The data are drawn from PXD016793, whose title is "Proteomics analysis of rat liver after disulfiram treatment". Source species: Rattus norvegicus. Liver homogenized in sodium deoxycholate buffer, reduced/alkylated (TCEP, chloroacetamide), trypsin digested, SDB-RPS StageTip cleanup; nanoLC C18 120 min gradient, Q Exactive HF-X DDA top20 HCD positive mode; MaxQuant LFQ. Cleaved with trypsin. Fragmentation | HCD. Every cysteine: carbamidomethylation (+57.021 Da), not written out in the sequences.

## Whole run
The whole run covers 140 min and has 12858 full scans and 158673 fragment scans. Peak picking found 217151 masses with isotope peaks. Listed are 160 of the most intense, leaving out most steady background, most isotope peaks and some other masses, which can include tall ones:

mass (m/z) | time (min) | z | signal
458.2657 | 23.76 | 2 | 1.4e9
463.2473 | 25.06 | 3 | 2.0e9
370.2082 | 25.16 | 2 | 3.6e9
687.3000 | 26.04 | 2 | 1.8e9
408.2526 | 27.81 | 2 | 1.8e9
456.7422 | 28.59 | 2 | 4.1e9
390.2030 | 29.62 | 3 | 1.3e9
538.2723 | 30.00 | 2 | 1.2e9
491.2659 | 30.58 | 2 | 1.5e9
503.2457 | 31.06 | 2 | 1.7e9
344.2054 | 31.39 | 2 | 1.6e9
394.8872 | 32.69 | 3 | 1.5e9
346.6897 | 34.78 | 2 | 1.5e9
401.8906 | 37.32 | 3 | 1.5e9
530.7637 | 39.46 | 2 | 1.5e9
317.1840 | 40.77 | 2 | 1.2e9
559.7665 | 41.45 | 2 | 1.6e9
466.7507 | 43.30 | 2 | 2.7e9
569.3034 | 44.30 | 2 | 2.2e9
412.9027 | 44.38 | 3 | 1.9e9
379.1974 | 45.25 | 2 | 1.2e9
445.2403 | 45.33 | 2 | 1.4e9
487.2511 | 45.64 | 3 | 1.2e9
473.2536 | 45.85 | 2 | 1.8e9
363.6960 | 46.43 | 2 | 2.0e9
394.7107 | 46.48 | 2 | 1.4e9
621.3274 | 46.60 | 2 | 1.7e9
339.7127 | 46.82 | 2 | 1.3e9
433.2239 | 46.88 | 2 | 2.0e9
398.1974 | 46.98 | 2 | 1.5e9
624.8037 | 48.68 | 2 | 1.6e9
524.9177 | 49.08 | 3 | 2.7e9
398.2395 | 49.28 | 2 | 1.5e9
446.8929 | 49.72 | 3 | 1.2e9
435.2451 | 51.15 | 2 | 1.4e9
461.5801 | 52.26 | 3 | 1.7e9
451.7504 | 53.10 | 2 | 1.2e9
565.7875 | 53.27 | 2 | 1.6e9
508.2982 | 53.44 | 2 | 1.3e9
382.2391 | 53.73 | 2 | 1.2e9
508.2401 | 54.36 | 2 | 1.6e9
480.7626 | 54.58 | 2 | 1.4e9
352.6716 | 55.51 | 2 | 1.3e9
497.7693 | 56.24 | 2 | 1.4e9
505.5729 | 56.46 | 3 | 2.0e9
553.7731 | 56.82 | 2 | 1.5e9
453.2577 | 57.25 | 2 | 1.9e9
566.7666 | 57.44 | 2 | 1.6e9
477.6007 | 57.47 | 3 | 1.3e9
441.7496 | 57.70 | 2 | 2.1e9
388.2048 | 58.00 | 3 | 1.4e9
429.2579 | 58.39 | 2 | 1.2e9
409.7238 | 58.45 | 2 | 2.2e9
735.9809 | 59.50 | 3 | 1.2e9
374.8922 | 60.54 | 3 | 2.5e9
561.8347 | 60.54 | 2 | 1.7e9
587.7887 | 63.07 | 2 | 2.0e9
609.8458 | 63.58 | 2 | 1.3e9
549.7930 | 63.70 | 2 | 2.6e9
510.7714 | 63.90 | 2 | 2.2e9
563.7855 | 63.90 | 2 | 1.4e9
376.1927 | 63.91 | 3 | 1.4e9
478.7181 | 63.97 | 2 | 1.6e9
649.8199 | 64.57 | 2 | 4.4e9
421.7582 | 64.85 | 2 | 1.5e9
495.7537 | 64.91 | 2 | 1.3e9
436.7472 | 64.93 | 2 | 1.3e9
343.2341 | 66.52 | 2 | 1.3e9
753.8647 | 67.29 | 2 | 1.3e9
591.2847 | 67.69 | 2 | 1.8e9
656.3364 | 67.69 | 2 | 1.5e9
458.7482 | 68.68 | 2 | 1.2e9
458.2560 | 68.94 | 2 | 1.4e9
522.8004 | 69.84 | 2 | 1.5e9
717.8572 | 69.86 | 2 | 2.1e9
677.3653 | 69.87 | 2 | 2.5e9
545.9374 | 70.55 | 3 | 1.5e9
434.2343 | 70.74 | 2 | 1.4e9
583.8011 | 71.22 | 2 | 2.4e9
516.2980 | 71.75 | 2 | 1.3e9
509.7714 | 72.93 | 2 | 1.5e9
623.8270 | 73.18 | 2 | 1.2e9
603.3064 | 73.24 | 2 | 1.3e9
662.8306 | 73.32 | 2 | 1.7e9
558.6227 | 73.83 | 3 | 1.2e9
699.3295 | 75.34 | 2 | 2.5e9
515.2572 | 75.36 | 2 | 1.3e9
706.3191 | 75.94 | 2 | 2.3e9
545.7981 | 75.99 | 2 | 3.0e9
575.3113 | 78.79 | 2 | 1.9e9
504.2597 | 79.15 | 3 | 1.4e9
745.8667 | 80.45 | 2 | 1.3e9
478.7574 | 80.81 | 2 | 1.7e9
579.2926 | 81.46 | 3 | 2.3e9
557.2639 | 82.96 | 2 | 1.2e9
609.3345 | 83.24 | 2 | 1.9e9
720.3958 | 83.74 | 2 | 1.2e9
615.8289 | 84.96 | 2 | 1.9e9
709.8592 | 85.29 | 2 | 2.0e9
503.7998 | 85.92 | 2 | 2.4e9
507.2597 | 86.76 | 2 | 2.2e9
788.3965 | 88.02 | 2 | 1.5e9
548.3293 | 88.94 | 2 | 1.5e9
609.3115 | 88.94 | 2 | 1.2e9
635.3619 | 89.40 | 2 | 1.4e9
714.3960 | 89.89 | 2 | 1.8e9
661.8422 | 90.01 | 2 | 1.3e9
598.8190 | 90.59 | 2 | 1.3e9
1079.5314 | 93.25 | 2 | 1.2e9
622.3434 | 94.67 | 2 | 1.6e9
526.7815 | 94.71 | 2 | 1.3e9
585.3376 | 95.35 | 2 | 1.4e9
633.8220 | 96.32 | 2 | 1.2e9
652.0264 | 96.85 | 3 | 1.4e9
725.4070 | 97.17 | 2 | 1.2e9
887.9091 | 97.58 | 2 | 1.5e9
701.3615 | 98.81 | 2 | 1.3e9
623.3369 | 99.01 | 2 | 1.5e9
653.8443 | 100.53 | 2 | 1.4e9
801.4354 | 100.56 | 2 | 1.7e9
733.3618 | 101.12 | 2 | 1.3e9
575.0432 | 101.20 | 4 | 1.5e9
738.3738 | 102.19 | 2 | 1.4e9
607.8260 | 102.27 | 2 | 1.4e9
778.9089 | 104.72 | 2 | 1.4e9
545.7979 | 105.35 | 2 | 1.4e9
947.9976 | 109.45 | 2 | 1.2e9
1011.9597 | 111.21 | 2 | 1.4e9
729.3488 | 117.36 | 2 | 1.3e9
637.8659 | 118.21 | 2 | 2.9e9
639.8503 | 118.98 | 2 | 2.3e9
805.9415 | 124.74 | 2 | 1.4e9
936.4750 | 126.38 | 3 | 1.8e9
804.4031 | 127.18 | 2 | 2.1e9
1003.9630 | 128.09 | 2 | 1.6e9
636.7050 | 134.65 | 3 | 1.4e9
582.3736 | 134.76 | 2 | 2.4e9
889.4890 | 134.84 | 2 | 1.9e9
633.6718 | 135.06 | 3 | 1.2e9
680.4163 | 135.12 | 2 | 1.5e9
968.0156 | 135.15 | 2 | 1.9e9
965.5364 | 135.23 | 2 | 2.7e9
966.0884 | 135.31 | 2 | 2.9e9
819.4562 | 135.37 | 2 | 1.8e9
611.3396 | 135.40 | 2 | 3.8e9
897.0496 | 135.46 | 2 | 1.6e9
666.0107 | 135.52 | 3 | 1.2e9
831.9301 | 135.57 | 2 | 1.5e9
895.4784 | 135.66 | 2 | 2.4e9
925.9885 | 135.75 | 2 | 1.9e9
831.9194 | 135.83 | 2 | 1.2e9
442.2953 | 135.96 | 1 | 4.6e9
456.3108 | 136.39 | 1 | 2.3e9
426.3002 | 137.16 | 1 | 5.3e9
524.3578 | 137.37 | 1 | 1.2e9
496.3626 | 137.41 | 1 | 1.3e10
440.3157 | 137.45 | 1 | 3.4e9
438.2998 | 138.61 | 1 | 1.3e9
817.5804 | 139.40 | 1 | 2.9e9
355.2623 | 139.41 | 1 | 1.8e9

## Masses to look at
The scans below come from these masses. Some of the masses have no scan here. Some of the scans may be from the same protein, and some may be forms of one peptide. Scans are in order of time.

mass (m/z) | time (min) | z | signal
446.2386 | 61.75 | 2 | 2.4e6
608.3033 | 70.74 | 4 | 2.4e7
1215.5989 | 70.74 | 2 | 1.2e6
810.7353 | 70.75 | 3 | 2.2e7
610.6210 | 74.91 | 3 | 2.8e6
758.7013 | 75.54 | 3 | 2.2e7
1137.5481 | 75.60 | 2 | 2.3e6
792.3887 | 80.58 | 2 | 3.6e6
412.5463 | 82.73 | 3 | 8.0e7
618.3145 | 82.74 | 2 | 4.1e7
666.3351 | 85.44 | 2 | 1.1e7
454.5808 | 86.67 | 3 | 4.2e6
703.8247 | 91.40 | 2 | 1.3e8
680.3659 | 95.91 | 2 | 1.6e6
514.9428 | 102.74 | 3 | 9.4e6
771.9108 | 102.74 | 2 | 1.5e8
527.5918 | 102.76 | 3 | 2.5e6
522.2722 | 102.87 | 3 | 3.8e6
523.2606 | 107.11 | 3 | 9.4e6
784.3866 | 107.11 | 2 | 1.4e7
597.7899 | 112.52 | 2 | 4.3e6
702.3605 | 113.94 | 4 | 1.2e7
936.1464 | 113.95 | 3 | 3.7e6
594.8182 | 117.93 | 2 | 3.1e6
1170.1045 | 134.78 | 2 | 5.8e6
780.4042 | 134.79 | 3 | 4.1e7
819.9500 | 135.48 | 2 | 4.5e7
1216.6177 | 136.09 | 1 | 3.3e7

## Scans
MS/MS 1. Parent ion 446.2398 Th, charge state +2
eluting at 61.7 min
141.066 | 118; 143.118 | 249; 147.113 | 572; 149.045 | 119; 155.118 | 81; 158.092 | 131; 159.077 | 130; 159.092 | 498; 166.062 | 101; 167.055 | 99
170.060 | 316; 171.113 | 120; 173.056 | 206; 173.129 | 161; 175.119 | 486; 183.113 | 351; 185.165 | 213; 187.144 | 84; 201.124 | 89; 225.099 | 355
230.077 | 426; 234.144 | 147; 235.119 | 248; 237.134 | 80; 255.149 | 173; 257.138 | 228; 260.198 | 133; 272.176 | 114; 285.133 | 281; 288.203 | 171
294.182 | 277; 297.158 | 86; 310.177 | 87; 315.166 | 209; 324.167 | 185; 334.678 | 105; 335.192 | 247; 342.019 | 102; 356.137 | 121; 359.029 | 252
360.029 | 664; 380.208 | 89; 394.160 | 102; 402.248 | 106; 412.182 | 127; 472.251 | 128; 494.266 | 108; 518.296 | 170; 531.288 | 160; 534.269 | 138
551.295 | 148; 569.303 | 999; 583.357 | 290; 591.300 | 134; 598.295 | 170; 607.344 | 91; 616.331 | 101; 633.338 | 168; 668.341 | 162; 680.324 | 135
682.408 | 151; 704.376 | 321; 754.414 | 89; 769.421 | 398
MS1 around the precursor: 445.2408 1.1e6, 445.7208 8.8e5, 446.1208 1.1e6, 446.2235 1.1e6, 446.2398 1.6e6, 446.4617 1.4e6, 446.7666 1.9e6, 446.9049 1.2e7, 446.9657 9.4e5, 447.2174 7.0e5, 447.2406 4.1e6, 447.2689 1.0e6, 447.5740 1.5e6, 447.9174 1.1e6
Assignments:
- y1, 147.113
- a2, 257.138
- b2, 285.133
- y2, 294.182
- b3-18, 380.208
- y4, 494.266
- b5, 598.295
- y5, 607.344
- y6, 754.414
Ranking:
1. HFIAEFK: 0.65

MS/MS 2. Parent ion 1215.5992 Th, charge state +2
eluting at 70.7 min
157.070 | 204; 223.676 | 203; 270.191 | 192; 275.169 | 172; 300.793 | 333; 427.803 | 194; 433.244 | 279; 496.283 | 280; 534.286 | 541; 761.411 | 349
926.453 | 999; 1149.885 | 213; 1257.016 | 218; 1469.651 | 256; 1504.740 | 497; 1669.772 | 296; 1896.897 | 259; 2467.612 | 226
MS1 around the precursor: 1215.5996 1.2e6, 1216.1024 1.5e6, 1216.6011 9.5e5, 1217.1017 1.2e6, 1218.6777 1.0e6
Assignments:
- b2, 270.191
- y2, 275.169
- y4, 433.244
- b4, 496.283
- y5, 534.286
- y7, 761.411
- b8, 926.453
- b12, 1469.651
- y13, 1504.740
- b14, 1669.772
- b16, 1896.897
Ranking:
1. RIPEEVSDHNYESIQVTSAQK: 0.90

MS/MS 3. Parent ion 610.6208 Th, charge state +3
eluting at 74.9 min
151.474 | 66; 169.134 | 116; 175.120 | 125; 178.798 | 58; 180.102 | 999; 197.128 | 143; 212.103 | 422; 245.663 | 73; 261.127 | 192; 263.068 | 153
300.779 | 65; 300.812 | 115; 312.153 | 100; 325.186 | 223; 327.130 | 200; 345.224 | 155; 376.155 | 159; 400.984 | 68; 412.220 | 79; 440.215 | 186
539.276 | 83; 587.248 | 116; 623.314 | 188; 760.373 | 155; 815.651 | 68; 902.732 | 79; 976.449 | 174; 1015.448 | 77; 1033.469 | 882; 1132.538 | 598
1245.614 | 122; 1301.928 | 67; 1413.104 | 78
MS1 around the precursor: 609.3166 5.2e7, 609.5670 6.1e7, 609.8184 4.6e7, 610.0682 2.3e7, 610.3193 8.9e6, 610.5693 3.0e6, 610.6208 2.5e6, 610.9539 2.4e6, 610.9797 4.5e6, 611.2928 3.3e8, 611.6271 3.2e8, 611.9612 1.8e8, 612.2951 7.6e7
Assignments: none made
Ranking: none found
A peptide near this m/z would explain some peaks: IM(ox)DPNIVGSEHYDVAR [z=3] - y1 175.120, b2 261.127, y3 345.224, b3 376.155, b5 587.248, y5 623.314, y6 760.373, y8 976.449, y9 1033.469, y10 1132.538, y11 1245.614

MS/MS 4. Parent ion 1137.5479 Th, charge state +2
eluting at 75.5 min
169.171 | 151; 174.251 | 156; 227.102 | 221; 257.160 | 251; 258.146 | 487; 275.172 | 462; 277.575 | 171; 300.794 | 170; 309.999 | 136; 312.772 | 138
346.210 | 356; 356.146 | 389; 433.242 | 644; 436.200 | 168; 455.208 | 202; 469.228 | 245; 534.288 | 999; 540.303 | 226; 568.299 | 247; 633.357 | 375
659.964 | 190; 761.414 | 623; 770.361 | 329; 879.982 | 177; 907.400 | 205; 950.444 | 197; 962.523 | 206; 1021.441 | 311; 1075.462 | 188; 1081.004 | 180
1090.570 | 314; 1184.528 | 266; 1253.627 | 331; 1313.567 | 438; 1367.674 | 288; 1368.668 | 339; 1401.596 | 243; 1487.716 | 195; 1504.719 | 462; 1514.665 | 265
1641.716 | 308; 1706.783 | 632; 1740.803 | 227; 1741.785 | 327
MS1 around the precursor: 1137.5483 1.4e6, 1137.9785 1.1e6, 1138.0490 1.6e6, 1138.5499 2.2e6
Relative to scan 2, the neutral mass is about 156.10 Da lighter. The peaks in common include scan 2's y2, y4, y5, y7 and y13. Moved by the same mass: that scan's b8 to 770.361 (b7 here), b12 to 1313.567 (b11 here), b16 to 1740.803 (b15 here).
Assignments:
- int. PE, 227.102
- y2-18, 257.160
- y2-17, 258.146
- y2, 275.172
- y3, 346.210
- int. PEE, 356.146
- y4, 433.242
- b4, 469.228
- y5, 534.288
- a5, 540.303
- b5, 568.299
- y6, 633.357
- y7, 761.414
- b7, 770.361
- b8, 907.400
- b9, 1021.441
- y19^2+, 1081.004
- y10, 1090.570
- b10, 1184.528
- y11, 1253.627
- b11, 1313.567
- y12, 1367.674
- y12 13C, 1368.668
- y13-17, 1487.716
- y13, 1504.719
- b14, 1641.716
- y15, 1706.783
- b15, 1740.803
Ranking:
1. IPEEVSDHNYESIQVTSAQK: 0.99

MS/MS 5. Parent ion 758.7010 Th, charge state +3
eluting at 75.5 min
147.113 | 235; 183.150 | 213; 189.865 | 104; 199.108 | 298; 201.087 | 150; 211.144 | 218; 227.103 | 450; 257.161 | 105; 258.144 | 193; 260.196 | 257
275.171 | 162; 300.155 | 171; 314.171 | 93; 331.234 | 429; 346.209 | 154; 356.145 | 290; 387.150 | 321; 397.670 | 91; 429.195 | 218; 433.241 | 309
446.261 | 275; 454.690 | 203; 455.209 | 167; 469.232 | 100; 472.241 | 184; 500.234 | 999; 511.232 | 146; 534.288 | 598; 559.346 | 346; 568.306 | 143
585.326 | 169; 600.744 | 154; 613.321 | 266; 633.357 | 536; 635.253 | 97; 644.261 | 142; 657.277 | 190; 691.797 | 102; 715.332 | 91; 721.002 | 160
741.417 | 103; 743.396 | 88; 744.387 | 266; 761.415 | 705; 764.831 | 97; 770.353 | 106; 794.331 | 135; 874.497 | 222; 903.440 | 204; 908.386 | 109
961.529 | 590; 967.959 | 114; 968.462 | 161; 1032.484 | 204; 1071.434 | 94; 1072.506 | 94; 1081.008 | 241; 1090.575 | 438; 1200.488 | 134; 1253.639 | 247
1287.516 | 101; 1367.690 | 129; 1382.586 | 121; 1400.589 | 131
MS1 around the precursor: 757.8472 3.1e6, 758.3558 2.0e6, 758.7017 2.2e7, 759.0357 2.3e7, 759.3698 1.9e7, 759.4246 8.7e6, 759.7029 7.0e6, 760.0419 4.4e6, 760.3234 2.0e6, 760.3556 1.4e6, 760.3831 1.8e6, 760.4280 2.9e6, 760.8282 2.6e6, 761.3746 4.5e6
Same neutral mass as scan 4, at another charge and at about the same time. Shared peaks include scan 4's y4, y5, y6, y7, y10, y11, y12 and y19^2+.
Assignments:
- y1, 147.113
- a2, 183.150
- int. PE-28, 199.108
- b2, 211.144
- int. PE, 227.103
- y2-18, 257.161
- y2-17, 258.144
- y2, 275.171
- y3, 346.209
- int. PEE, 356.145
- y4, 433.241
- b4, 469.232
- b9^2+, 511.232
- y5, 534.288
- b5, 568.306
- y6, 633.357
- b11^2+, 657.277
- b12-18^2+, 691.797
- y19^3+, 721.002
- y7-18, 743.396
- y7-17, 744.387
- y7, 761.415
- b7, 770.353
- y8, 874.497
- y16^2+, 903.440
- y9, 961.529
- y17^2+, 967.959
- y17^2+ 13C, 968.462
- y18^2+, 1032.484
- y19-17^2+, 1072.506
- y19^2+, 1081.008
- y10, 1090.575
- y11, 1253.639
- y12, 1367.690
- b12-18, 1382.586
- b12, 1400.589
Ranking:
1. IPEEVSDHNYESIQVTSAQK: 0.99

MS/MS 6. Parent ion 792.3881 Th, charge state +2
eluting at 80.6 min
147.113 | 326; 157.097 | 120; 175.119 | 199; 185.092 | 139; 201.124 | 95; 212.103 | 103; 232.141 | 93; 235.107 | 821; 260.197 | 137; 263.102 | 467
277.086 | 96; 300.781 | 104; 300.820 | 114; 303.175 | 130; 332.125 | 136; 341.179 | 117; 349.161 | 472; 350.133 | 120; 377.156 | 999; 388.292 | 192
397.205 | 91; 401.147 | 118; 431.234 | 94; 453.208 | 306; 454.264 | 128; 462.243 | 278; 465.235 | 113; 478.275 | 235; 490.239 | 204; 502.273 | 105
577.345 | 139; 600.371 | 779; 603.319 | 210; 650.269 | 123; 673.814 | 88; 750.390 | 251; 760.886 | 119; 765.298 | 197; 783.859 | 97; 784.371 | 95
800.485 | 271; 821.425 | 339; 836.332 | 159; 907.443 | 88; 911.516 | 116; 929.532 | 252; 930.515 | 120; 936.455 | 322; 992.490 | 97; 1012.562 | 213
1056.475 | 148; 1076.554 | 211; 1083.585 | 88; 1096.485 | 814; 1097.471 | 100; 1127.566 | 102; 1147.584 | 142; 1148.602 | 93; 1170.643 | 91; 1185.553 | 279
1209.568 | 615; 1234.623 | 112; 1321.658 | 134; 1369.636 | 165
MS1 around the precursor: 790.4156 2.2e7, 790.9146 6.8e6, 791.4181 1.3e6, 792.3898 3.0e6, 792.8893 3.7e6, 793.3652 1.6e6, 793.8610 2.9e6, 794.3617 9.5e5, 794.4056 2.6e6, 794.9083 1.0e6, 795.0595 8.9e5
Assignments:
- y1, 147.113
- a2, 235.107
- y2, 260.197
- b2, 263.102
- b3-18, 332.125
- int. PDK, 341.179
- b3, 350.133
- y3, 388.292
- int. LPDK, 454.264
- y5, 600.371
- precursor-17^2+, 783.859
- y7, 800.485
- y8-18, 911.516
- y8, 929.532
- y9-64, 1012.562
- y9, 1076.554
- y10, 1147.584
- y11, 1234.623
- y12, 1321.658
Ranking:
1. DFSSAM(ox)ESLPDKLK: 0.99

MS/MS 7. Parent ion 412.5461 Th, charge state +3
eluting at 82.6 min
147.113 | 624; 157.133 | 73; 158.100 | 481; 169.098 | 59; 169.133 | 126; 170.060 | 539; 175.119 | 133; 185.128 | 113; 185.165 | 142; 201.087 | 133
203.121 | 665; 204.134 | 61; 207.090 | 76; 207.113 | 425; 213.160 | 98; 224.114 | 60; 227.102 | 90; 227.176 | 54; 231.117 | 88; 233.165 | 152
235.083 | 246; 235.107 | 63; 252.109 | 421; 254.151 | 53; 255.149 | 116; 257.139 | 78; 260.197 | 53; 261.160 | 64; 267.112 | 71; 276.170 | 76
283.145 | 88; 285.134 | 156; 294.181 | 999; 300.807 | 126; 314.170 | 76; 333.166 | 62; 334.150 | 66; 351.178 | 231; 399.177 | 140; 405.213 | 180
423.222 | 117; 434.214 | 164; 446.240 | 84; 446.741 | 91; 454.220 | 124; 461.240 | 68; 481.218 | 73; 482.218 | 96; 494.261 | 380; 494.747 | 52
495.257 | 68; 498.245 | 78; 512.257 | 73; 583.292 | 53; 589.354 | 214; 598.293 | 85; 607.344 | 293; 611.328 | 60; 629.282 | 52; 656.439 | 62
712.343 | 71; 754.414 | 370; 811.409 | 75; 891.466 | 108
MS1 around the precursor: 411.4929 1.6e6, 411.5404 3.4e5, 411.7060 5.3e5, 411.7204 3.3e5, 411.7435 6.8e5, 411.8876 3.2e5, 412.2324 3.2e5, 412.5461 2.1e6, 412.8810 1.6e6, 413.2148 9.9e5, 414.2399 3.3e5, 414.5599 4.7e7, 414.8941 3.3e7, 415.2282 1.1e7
Assignments:
- y1, 147.113
- a2, 203.121
- b2, 231.117
- y2-18, 276.170
- y2, 294.181
- int. IAE, 314.170
- int. VNH, 351.178
- int. NHF, 399.177
- y3-18, 405.213
- y3, 423.222
- y7^2+, 446.240
- y7^2+ 13C, 446.741
- a4, 454.220
- int. FIAE, 461.240
- b4, 482.218
- y4, 494.261
- y8-17^2+, 494.747
- int. VNHF, 498.245
- int. NHFI, 512.257
- y5, 607.344
- b5, 629.282
- y6, 754.414
- y7, 891.466
Ranking:
1. MVNHFIAEFK: 0.99

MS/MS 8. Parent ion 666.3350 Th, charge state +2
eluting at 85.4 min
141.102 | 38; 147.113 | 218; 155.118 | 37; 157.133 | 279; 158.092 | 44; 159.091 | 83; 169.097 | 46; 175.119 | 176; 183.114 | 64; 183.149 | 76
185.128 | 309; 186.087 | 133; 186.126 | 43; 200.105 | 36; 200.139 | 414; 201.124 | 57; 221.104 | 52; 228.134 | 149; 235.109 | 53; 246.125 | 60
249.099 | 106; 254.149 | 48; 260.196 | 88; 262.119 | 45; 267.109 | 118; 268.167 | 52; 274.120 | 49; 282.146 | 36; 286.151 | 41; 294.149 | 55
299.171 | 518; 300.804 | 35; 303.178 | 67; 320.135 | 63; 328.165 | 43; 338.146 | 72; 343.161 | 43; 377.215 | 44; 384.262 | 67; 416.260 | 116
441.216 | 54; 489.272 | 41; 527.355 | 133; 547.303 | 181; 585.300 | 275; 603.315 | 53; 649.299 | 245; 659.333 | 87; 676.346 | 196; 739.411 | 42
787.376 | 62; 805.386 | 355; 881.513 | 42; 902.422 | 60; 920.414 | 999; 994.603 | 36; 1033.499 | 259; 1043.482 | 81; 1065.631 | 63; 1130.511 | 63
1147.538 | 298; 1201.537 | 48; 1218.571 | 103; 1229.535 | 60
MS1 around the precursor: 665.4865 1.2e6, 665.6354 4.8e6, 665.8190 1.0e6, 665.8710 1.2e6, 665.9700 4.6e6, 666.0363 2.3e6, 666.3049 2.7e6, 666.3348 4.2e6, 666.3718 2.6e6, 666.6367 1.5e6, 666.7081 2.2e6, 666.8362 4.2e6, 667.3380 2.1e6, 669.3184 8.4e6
Assignments:
- a2, 157.133
- y1-17, 158.092
- y1, 175.119
- b2, 185.128
- int. AN, 186.087
- int. NI-28, 200.139
- int. NI, 228.134
- b3-17, 282.146
- y2-17, 286.151
- b3, 299.171
- y2, 303.178
- int. NID, 343.161
- y3, 416.260
- y4, 547.303
- y5, 676.346
- y6-18, 787.376
- y6, 805.386
- y7, 920.414
- y8, 1033.499
- y9-17, 1130.511
- y9, 1147.538
- y10, 1218.571
Ranking:
1. LANIDEEMLQR: 0.99

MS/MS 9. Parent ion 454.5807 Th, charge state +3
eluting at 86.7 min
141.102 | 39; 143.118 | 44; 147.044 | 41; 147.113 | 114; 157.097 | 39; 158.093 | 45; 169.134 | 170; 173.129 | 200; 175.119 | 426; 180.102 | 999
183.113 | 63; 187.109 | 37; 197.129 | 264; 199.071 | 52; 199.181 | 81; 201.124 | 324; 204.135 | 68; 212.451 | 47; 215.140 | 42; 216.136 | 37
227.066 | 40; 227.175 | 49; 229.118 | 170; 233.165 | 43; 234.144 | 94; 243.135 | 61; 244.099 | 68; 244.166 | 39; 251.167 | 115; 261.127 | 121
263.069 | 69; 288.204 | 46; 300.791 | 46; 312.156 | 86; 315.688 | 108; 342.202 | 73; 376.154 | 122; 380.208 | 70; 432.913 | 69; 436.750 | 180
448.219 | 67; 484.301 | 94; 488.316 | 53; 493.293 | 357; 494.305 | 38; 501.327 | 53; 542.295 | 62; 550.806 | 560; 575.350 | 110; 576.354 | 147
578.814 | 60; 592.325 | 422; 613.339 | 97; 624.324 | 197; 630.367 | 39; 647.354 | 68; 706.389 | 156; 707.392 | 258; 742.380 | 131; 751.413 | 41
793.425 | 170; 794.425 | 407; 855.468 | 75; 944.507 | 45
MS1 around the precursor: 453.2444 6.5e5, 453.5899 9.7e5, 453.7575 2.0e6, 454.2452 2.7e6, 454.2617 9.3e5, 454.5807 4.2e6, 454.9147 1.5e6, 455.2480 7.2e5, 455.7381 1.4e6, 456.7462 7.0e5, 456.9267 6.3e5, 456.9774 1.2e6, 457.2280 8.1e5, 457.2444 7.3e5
Assignments:
- y1-17, 158.093
- y1, 175.119
- b2-64, 197.129
- y4^2+, 251.167
- b2, 261.127
- b3-64, 312.156
- y5^2+, 315.688
- int. DLL, 342.202
- b3, 376.154
- y6^2+, 380.208
- precursor-64^3+, 432.913
- y7^2+, 436.750
- y4-17, 484.301
- y8^2+, 493.293
- y4, 501.327
- y9-17^2+, 542.295
- y9^2+, 550.806
- y10-64^2+, 592.325
- y5-17, 613.339
- y10^2+, 624.324
- y5, 630.367
- y6-17, 742.380
- y7-17, 855.468
Ranking:
1. LM(ox)DLLEEGLRR isolated at M+1: 0.99

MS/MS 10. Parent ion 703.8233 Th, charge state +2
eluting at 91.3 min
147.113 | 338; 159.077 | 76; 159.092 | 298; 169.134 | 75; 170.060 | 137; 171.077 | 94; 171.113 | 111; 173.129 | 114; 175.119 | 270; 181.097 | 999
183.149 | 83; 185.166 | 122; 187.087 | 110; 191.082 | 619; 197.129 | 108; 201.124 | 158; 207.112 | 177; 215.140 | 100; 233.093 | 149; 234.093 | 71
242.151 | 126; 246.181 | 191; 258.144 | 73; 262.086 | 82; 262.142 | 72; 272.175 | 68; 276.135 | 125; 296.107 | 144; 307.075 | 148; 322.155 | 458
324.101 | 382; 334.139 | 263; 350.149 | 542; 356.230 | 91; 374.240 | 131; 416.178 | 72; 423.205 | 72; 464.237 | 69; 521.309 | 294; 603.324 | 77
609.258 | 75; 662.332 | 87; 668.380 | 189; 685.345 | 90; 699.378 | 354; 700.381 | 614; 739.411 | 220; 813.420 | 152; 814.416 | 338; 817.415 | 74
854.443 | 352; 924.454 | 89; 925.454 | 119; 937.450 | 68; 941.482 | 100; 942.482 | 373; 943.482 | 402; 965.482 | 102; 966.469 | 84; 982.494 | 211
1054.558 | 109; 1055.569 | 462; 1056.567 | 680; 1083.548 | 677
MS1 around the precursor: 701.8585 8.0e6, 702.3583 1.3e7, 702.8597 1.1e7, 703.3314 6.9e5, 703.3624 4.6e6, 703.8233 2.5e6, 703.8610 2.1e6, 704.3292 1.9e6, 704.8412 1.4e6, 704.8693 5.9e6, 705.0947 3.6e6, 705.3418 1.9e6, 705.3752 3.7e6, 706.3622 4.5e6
Assignments:
- y1, 147.113
- y2, 246.181
- a2, 296.107
- b2, 324.101
- int. DAF, 334.139
- y3-18, 356.230
- y3, 374.240
- int. TQDA, 416.178
- int. FFQ, 423.205
- y4, 521.309
- y5, 668.380
- y6, 739.411
- y7, 854.443
- y8-17, 965.482
- y8, 982.494
- y9, 1083.548
Ranking:
1. YCTQDAFFQVK: 0.99

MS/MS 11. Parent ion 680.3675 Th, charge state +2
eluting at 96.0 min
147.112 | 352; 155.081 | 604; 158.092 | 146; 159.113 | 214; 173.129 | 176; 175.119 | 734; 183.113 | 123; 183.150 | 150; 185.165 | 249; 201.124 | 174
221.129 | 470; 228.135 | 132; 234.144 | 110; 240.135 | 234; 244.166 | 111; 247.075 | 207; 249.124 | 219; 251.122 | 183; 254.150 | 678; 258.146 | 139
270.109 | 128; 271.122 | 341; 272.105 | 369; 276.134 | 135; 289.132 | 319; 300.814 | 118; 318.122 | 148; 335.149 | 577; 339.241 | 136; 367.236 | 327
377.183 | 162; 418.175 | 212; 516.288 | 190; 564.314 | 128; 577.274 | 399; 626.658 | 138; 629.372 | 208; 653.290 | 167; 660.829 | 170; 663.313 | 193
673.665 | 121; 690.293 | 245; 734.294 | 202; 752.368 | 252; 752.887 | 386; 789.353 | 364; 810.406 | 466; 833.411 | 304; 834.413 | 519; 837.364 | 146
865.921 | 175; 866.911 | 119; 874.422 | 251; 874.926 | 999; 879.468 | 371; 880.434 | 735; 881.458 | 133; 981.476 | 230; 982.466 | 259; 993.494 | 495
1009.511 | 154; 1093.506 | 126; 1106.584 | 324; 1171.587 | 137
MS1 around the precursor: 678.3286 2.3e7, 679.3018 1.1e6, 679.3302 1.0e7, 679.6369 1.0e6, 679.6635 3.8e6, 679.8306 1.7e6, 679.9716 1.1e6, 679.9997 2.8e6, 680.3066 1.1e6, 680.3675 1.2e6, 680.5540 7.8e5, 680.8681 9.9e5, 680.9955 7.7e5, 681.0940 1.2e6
Assignments:
- b2, 155.081
- y1-17, 158.092
- y1, 175.119
- b3, 254.150
- a4, 339.241
- b4, 367.236
- y5, 653.290
- y8, 993.494
- y9, 1106.584
Ranking:
1. PGVLIQVYEGER: 0.99

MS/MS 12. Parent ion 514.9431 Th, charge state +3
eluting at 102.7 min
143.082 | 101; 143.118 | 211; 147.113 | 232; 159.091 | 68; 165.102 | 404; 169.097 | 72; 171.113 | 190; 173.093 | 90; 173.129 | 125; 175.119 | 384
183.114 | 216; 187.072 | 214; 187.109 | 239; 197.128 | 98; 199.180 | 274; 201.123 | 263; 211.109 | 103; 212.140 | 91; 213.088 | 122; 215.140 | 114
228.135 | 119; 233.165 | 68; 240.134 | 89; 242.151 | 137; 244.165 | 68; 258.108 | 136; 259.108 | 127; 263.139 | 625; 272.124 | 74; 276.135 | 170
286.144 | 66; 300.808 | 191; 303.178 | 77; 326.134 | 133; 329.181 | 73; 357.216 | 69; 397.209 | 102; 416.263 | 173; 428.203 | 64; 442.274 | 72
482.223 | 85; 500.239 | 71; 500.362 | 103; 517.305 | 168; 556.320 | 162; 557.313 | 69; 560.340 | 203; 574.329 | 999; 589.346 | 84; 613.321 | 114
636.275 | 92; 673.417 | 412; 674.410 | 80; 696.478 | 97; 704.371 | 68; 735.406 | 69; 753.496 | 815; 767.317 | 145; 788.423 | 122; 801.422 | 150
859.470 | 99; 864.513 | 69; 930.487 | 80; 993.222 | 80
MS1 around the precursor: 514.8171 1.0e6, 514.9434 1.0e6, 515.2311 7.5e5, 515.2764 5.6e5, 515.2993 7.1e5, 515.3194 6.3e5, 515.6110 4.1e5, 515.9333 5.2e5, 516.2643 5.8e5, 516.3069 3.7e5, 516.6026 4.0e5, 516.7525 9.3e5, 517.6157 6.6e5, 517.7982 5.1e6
Assignments:
- y1, 175.119
- a2, 201.123
- b2-18, 211.109
- int. GLA, 242.151
- int. AAD, 258.108
- int. DVG, 272.124
- y2, 303.178
- b3-18, 326.134
- y3, 416.263
- b5-18, 482.223
- b5, 500.239
- y4, 517.305
- y5-18, 556.320
- y5-17, 557.313
- y5, 574.329
- b6, 613.321
- y7, 788.423
- y8, 859.470
- y9, 930.487
Ranking:
1. EVDVGLAADVGTLQR: 0.99

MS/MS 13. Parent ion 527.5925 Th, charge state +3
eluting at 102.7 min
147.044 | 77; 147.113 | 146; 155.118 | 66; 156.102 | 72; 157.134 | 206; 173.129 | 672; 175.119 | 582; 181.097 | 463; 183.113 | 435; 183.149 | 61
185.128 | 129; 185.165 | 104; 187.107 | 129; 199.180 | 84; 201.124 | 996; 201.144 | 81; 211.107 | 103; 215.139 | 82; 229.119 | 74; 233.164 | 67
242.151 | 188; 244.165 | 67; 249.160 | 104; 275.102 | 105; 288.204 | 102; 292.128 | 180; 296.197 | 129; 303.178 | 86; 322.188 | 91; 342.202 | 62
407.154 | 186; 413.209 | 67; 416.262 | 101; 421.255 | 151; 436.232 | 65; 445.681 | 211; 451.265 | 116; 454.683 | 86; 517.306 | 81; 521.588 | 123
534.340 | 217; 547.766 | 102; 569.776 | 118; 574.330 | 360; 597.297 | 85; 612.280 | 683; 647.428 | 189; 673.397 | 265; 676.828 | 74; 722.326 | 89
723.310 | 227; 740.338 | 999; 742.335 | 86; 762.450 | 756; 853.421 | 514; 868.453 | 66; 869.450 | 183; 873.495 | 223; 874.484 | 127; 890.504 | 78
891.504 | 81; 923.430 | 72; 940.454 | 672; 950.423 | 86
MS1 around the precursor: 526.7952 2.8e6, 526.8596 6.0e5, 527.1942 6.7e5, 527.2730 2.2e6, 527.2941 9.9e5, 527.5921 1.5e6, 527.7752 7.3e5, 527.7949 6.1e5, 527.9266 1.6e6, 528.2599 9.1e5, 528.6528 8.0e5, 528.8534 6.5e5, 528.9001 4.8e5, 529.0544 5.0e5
Compared with scan 12, this peptide measures about 37.95 Da heavier. Shared peaks include scan 12's y1, y2, y3, y4 and y5.
Assignments:
- y1, 175.119
- a2, 201.124
- b2-18, 211.107
- b2, 229.119
- int. GLA, 242.151
- y2, 303.178
- y12^3+, 413.209
- y3, 416.262
- y4, 517.306
- precursor-18^3+, 521.588
- y11^2+, 569.776
- y5, 574.330
- y6, 673.397
- y13^2+, 676.828
Ranking:
1. EVDVGLAADVGTLQR, carrying a calcium ion in place of two protons (+37.947 Da) at an undetermined site: 0.90

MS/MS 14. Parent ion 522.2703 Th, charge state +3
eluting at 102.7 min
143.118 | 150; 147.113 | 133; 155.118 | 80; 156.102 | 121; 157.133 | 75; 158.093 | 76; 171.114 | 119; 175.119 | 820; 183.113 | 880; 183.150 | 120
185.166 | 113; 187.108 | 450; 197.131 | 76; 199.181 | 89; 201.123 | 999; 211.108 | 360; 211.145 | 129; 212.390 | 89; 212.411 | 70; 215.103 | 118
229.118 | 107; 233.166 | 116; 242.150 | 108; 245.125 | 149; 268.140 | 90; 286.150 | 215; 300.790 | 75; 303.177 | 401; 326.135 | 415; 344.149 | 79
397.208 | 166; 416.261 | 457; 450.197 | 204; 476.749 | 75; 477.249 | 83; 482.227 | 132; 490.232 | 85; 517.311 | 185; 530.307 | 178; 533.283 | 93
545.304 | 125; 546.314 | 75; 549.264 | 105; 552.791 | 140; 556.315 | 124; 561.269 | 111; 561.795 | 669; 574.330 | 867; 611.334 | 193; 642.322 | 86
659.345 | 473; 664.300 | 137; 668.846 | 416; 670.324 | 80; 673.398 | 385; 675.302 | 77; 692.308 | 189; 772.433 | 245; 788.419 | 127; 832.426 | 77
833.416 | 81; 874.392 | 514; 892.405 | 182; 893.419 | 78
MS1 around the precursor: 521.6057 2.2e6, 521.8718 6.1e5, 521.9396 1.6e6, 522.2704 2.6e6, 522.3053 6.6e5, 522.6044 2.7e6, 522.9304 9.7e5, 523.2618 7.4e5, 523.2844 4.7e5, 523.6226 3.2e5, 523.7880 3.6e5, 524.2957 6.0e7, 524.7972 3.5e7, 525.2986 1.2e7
Relative to scan 12, this peptide measures about 21.98 Da heavier. Shared peaks include that scan's y1, y2, y3, y4 and y5.
Assignments:
- int. GL-28, 143.118
- y1-17, 158.093
- int. GL, 171.114
- y1, 175.119
- int. VD-28, 187.108
- a2, 201.123
- b2-18, 211.108
- int. VD, 215.103
- b2, 229.118
- int. LQ, 242.150
- y2-17, 286.150
- y2, 303.177
- b3-18, 326.135
- b3, 344.149
- y3, 416.261
- y9^2+, 476.749
- y9^2+ 13C, 477.249
- b5-18, 482.227
- y4, 517.311
- y10^2+, 533.283
- y11-18^2+, 552.791
- y5-18, 556.315
- y11^2+, 561.795
- y5, 574.330
- y12^2+, 611.334
- y13^2+, 668.846
- y6, 673.398
- b9-18, 874.392
- b9, 892.405
Ranking:
1. EVDVGLAADVGTLQR, carrying a sodium ion in place of a proton (+21.982 Da) at an undetermined site: 0.90

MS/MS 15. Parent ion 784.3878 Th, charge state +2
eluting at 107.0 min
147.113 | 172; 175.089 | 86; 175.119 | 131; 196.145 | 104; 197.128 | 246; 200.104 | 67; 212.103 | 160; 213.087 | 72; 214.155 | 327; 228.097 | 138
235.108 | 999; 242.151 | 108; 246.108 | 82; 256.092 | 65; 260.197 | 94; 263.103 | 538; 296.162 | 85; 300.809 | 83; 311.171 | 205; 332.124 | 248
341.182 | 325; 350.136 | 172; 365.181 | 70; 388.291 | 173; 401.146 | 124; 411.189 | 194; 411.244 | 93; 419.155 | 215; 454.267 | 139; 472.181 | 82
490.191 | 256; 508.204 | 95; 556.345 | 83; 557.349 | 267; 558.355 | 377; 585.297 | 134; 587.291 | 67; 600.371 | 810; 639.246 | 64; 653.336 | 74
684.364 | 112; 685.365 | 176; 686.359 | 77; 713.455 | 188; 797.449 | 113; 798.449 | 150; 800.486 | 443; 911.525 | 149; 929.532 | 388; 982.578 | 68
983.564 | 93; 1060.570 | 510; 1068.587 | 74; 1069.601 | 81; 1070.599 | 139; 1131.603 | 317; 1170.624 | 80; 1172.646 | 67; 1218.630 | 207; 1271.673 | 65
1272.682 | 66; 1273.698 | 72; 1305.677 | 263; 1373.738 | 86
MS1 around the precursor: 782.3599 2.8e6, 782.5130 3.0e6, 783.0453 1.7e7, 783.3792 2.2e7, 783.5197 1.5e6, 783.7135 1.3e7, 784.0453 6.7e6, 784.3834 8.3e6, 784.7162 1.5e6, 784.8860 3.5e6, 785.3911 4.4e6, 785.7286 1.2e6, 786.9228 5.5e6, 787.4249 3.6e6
Relative to scan 6, this peptide measures about 16.00 Da lighter. The peaks in common include scan 6's b2, b3, y1, y2, y3, y5, y7 and y8. Shifted by that mass: scan 6's y9 to 1060.570, y10 to 1131.603, y11 to 1218.630, y12 to 1305.677.
Assignments:
- y1, 147.113
- int. PD, 213.087
- int. SSA-18, 228.097
- a2, 235.108
- int. SSA, 246.108
- y2, 260.197
- b2, 263.103
- b3-18, 332.124
- int. PDK, 341.182
- b3, 350.136
- y3, 388.291
- b4-18, 419.155
- int. LPDK, 454.267
- b5-18, 490.191
- b5, 508.204
- y5, 600.371
- b6, 639.246
- y12^2+, 653.336
- y6, 713.455
- y7, 800.486
- y8-18, 911.525
- y8, 929.532
- y9, 1060.570
- y10, 1131.603
- y11, 1218.630
- y12, 1305.677
Ranking:
1. DFSSAMESLPDKLK: 0.99

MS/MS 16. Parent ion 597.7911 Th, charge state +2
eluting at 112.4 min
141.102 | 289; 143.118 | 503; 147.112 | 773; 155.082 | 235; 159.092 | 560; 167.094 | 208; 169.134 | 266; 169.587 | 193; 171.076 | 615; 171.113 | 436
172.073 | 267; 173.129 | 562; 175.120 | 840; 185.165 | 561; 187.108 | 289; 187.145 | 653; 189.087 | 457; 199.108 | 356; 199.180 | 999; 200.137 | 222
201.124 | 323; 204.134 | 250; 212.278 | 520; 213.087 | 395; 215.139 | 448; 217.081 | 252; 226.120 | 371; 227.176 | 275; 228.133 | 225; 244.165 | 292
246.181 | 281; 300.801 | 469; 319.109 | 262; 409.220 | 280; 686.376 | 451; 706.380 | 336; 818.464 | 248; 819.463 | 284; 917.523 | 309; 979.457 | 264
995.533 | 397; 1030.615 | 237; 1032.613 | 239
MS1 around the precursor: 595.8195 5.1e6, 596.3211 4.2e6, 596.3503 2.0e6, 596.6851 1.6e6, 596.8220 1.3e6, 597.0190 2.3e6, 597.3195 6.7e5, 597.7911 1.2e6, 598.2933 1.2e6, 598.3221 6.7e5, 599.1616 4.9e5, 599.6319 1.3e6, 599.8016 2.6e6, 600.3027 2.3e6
Assignments: none made
Ranking: none found

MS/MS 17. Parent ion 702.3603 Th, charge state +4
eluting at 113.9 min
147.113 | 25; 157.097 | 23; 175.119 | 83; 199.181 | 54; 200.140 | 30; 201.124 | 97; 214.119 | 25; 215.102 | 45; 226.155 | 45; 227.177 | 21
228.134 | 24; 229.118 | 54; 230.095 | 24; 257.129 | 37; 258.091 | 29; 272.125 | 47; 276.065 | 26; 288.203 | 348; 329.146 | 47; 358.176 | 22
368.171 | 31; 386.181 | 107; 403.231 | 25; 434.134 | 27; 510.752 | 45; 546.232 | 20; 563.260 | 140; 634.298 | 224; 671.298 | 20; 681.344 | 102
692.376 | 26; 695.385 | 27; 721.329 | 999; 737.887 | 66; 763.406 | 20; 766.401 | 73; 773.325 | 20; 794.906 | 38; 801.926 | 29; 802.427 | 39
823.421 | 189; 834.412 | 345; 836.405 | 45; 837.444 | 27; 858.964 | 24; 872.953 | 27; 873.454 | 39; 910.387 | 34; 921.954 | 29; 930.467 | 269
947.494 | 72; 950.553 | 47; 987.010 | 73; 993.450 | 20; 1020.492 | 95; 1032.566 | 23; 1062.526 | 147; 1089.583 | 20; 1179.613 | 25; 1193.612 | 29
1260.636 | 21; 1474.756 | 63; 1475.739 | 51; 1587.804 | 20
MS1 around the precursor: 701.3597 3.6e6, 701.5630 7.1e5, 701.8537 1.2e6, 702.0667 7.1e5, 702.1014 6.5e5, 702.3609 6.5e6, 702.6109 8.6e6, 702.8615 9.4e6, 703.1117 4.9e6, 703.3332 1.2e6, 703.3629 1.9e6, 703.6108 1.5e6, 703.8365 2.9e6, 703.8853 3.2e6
Assignments:
- int. GV, 157.097
- y1, 175.119
- int. LI-28, 199.181
- int. IS, 201.124
- int. GGV, 214.119
- int. VD, 215.102
- int. PK, 226.155
- int. LI, 227.177
- int. IGG, 228.134
- int. DL, 229.118
- a2, 230.095
- b2, 258.091
- int. GVD, 272.125
- int. CD, 276.065
- y2, 288.203
- int. GGVD, 329.146
- b3-18, 368.171
- b3, 386.181
- y3, 403.231
- int. SACD, 434.134
- y4-17, 546.232
- y4, 563.260
- y5, 634.298
- b13^2+, 681.344
- b6, 695.385
- y6, 721.329
- b14^2+, 737.887
- b15^2+, 766.401
- b16^2+, 794.906
- b17^2+, 823.421
- y7, 834.412
- b18^2+, 872.953
- b18^2+ 13C, 873.454
- b19-17^2+, 921.954
- b19^2+, 930.467
- y8, 947.494
- b9, 950.553
- b20^2+, 987.010
- y9, 1062.526
- b14, 1474.756
Ranking:
1. CPKPVIAAIHGGCIGGGVDLISACDIR: 0.99

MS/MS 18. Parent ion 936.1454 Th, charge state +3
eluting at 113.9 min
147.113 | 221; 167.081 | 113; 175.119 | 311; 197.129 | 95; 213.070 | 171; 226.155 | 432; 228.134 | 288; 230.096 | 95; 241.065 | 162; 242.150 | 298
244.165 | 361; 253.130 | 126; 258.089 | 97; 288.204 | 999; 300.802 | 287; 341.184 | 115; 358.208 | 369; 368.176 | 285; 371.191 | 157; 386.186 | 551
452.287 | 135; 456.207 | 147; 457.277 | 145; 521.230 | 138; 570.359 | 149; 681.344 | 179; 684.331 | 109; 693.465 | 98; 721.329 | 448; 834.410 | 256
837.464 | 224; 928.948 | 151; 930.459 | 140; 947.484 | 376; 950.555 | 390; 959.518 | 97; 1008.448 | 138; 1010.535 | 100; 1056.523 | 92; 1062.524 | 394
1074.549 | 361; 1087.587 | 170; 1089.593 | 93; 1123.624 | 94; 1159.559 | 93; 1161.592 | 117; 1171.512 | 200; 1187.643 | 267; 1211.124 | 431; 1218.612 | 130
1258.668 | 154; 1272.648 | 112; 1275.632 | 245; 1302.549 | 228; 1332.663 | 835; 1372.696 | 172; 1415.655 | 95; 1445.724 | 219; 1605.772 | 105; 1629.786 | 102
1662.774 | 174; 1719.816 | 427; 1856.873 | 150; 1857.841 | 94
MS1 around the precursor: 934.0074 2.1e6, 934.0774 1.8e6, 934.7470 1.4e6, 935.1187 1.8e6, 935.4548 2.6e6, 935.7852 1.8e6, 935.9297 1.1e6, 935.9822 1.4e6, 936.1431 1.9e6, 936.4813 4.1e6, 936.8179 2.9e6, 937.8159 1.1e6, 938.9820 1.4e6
The same neutral mass as scan 17, in a different charge state and at about the same time. The peaks in common include scan 17's b13^2+, b19^2+, y1, y2, y6, y7, y8 and y9.
Assignments:
- y1, 175.119
- int. PV, 197.129
- int. PK, 226.155
- int. IGG, 228.134
- a2, 230.096
- b2, 258.089
- y2, 288.204
- b3-18, 368.176
- b3, 386.186
- int. PVIAA, 452.287
- b13^2+, 681.344
- y6, 721.329
- y7, 834.410
- b8, 837.464
- y18^2+, 928.948
- b19^2+, 930.459
- y8, 947.484
- b9, 950.555
- y21^2+, 1056.523
- y9, 1062.524
- y10, 1161.592
- y24^2+, 1211.124
- y11, 1218.612
- y12, 1275.632
- y13, 1332.663
- y14, 1445.724
- y15, 1605.772
- y16, 1662.774
- y17, 1719.816
- y18, 1856.873
Ranking:
1. CPKPVIAAIHGGCIGGGVDLISACDIR: 0.99

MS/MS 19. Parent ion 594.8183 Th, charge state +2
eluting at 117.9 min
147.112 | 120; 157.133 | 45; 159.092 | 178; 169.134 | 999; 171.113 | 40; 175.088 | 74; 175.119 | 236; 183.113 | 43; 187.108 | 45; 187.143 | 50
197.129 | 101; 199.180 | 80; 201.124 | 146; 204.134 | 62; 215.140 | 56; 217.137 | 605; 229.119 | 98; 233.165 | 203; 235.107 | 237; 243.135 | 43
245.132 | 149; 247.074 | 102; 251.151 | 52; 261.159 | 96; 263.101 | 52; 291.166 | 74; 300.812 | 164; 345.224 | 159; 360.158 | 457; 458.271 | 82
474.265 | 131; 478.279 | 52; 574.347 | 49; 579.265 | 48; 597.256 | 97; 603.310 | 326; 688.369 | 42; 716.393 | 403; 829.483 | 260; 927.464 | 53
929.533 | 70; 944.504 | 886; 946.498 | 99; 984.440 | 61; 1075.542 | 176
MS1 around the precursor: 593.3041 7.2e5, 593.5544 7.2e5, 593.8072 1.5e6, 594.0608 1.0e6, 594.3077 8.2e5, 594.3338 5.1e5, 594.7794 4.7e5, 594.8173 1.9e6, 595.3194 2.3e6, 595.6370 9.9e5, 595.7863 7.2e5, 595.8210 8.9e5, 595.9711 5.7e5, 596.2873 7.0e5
Assignments:
- int. GL, 171.113
- y1, 175.119
- int. DL-28, 201.124
- int. LE-28, 215.140
- a2, 217.137
- int. DL, 229.119
- int. LE, 243.135
- b2, 245.132
- int. MD, 247.074
- y3, 345.224
- b3, 360.158
- y4, 474.265
- y5, 603.310
- y6, 716.393
- y7, 829.483
- y8, 944.504
- y9, 1075.542
Ranking:
1. LMDLLEEGLR: 0.99

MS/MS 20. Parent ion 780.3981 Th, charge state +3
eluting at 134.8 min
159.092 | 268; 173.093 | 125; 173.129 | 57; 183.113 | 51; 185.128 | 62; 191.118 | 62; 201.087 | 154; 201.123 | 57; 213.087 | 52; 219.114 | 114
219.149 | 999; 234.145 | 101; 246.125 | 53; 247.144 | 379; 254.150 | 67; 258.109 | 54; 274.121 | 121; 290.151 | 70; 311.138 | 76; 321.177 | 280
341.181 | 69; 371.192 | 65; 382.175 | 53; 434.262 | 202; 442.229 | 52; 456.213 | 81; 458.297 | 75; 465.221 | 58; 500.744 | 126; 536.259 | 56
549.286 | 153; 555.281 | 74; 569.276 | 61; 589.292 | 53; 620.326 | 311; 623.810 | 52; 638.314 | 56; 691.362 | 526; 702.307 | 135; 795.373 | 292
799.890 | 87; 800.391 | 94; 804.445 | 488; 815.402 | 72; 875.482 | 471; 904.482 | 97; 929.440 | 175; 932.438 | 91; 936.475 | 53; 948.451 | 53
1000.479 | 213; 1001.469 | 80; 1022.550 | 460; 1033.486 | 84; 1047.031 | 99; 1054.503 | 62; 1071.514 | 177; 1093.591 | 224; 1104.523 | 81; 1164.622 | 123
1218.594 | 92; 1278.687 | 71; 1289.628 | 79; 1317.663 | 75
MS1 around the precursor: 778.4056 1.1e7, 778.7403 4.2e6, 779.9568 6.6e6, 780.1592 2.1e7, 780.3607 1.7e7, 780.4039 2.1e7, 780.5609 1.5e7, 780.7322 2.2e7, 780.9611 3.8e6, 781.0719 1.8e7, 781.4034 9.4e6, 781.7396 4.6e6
Assignments:
- int. IS-28, 173.129
- int. IS-18, 183.113
- int. AL, 185.128
- int. AF-28, 191.118
- int. IS, 201.123
- int. PD, 213.087
- int. AF, 219.114
- a2, 219.149
- y2, 234.145
- b2, 247.144
- int. AAD, 258.109
- int. AAF, 290.151
- y3, 321.177
- int. PDK, 341.181
- int. LAAD, 371.192
- y4, 434.262
- y5, 549.286
- int. PDKDV, 555.281
- y6, 620.326
- b11^2+, 623.810
- y7, 691.362
- int. PDKDVM(ox), 702.307
- y8, 804.445
- y9, 875.482
- b8, 948.451
- y10, 1022.550
- y20^2+, 1047.031
- y11, 1093.591
- y12, 1164.622
- b12, 1317.663
Ranking:
1. VFPDKDVM(ox)LNAAFALAADISSK: 0.90

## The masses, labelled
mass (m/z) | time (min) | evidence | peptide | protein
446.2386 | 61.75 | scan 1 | HFIAEFK (uncertain) | Hspa8, if the peptide is right
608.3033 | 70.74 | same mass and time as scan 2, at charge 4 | RIPEEVSDHNYESIQVTSAQK | Ech1
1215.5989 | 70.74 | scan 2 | RIPEEVSDHNYESIQVTSAQK | Ech1
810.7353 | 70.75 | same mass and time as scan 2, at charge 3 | RIPEEVSDHNYESIQVTSAQK | Ech1
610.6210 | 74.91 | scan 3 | no label | -
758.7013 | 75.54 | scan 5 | IPEEVSDHNYESIQVTSAQK | Ech1
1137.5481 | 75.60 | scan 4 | IPEEVSDHNYESIQVTSAQK | Ech1
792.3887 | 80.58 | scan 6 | DFSSAM(ox)ESLPDKLK | Apoc1
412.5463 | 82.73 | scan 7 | MVNHFIAEFK | Hspa8
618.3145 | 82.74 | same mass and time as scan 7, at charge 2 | MVNHFIAEFK | Hspa8
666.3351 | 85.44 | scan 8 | LANIDEEMLQR | Rars1
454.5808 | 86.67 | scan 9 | LM(ox)DLLEEGLRR isolated at M+1 | Rars1
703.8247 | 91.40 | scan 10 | YCTQDAFFQVK | Ech1
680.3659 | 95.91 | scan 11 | PGVLIQVYEGER | Hspa8 (or a close relative)
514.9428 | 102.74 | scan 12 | EVDVGLAADVGTLQR | Ech1
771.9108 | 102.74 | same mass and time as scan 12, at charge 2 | EVDVGLAADVGTLQR | Ech1
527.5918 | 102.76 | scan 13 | EVDVGLAADVGTLQR and a calcium ion in place of two protons (+37.947 Da), position not fixed by the fragments | Ech1
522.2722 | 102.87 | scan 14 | EVDVGLAADVGTLQR and a sodium ion in place of a proton (+21.982 Da), position not fixed by the fragments | Ech1
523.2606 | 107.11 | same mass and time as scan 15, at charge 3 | DFSSAMESLPDKLK | Apoc1
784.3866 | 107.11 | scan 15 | DFSSAMESLPDKLK | Apoc1
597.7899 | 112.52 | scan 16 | no label | -
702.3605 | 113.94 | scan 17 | CPKPVIAAIHGGCIGGGVDLISACDIR | Ech1
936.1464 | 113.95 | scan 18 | CPKPVIAAIHGGCIGGGVDLISACDIR | Ech1
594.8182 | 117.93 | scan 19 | LMDLLEEGLR | Rars1
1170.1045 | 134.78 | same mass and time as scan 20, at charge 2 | VFPDKDVM(ox)LNAAFALAADISSK | Ech1
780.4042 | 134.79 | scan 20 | VFPDKDVM(ox)LNAAFALAADISSK | Ech1
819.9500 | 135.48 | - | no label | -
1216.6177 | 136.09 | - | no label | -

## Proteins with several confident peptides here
- Scans 2, 4, 5, 10, 12, 13, 14, 17, 18 and 20: 6 peptides of Delta(3,5)-Delta(2,4)-dienoyl-CoA isomerase, mitochondrial (Ech1, Q62651). These scans cover residues 44-64, 158-210 and 245-266 of its 327 residues.
- Scans 7 and 11: 2 peptides of Heat shock cognate 71 kDa protein (Hspa8, P63018). These scans cover residues 237-246 and 436-447 of its 646 residues. 1 of the peptides could also come from a close relative. Scan 1 may belong here too.
- Scans 8, 9 and 19: 3 peptides of Arginine--tRNA ligase, cytoplasmic (Rars1, P40329). These scans cover residues 462-472 and 547-557 of its 660 residues.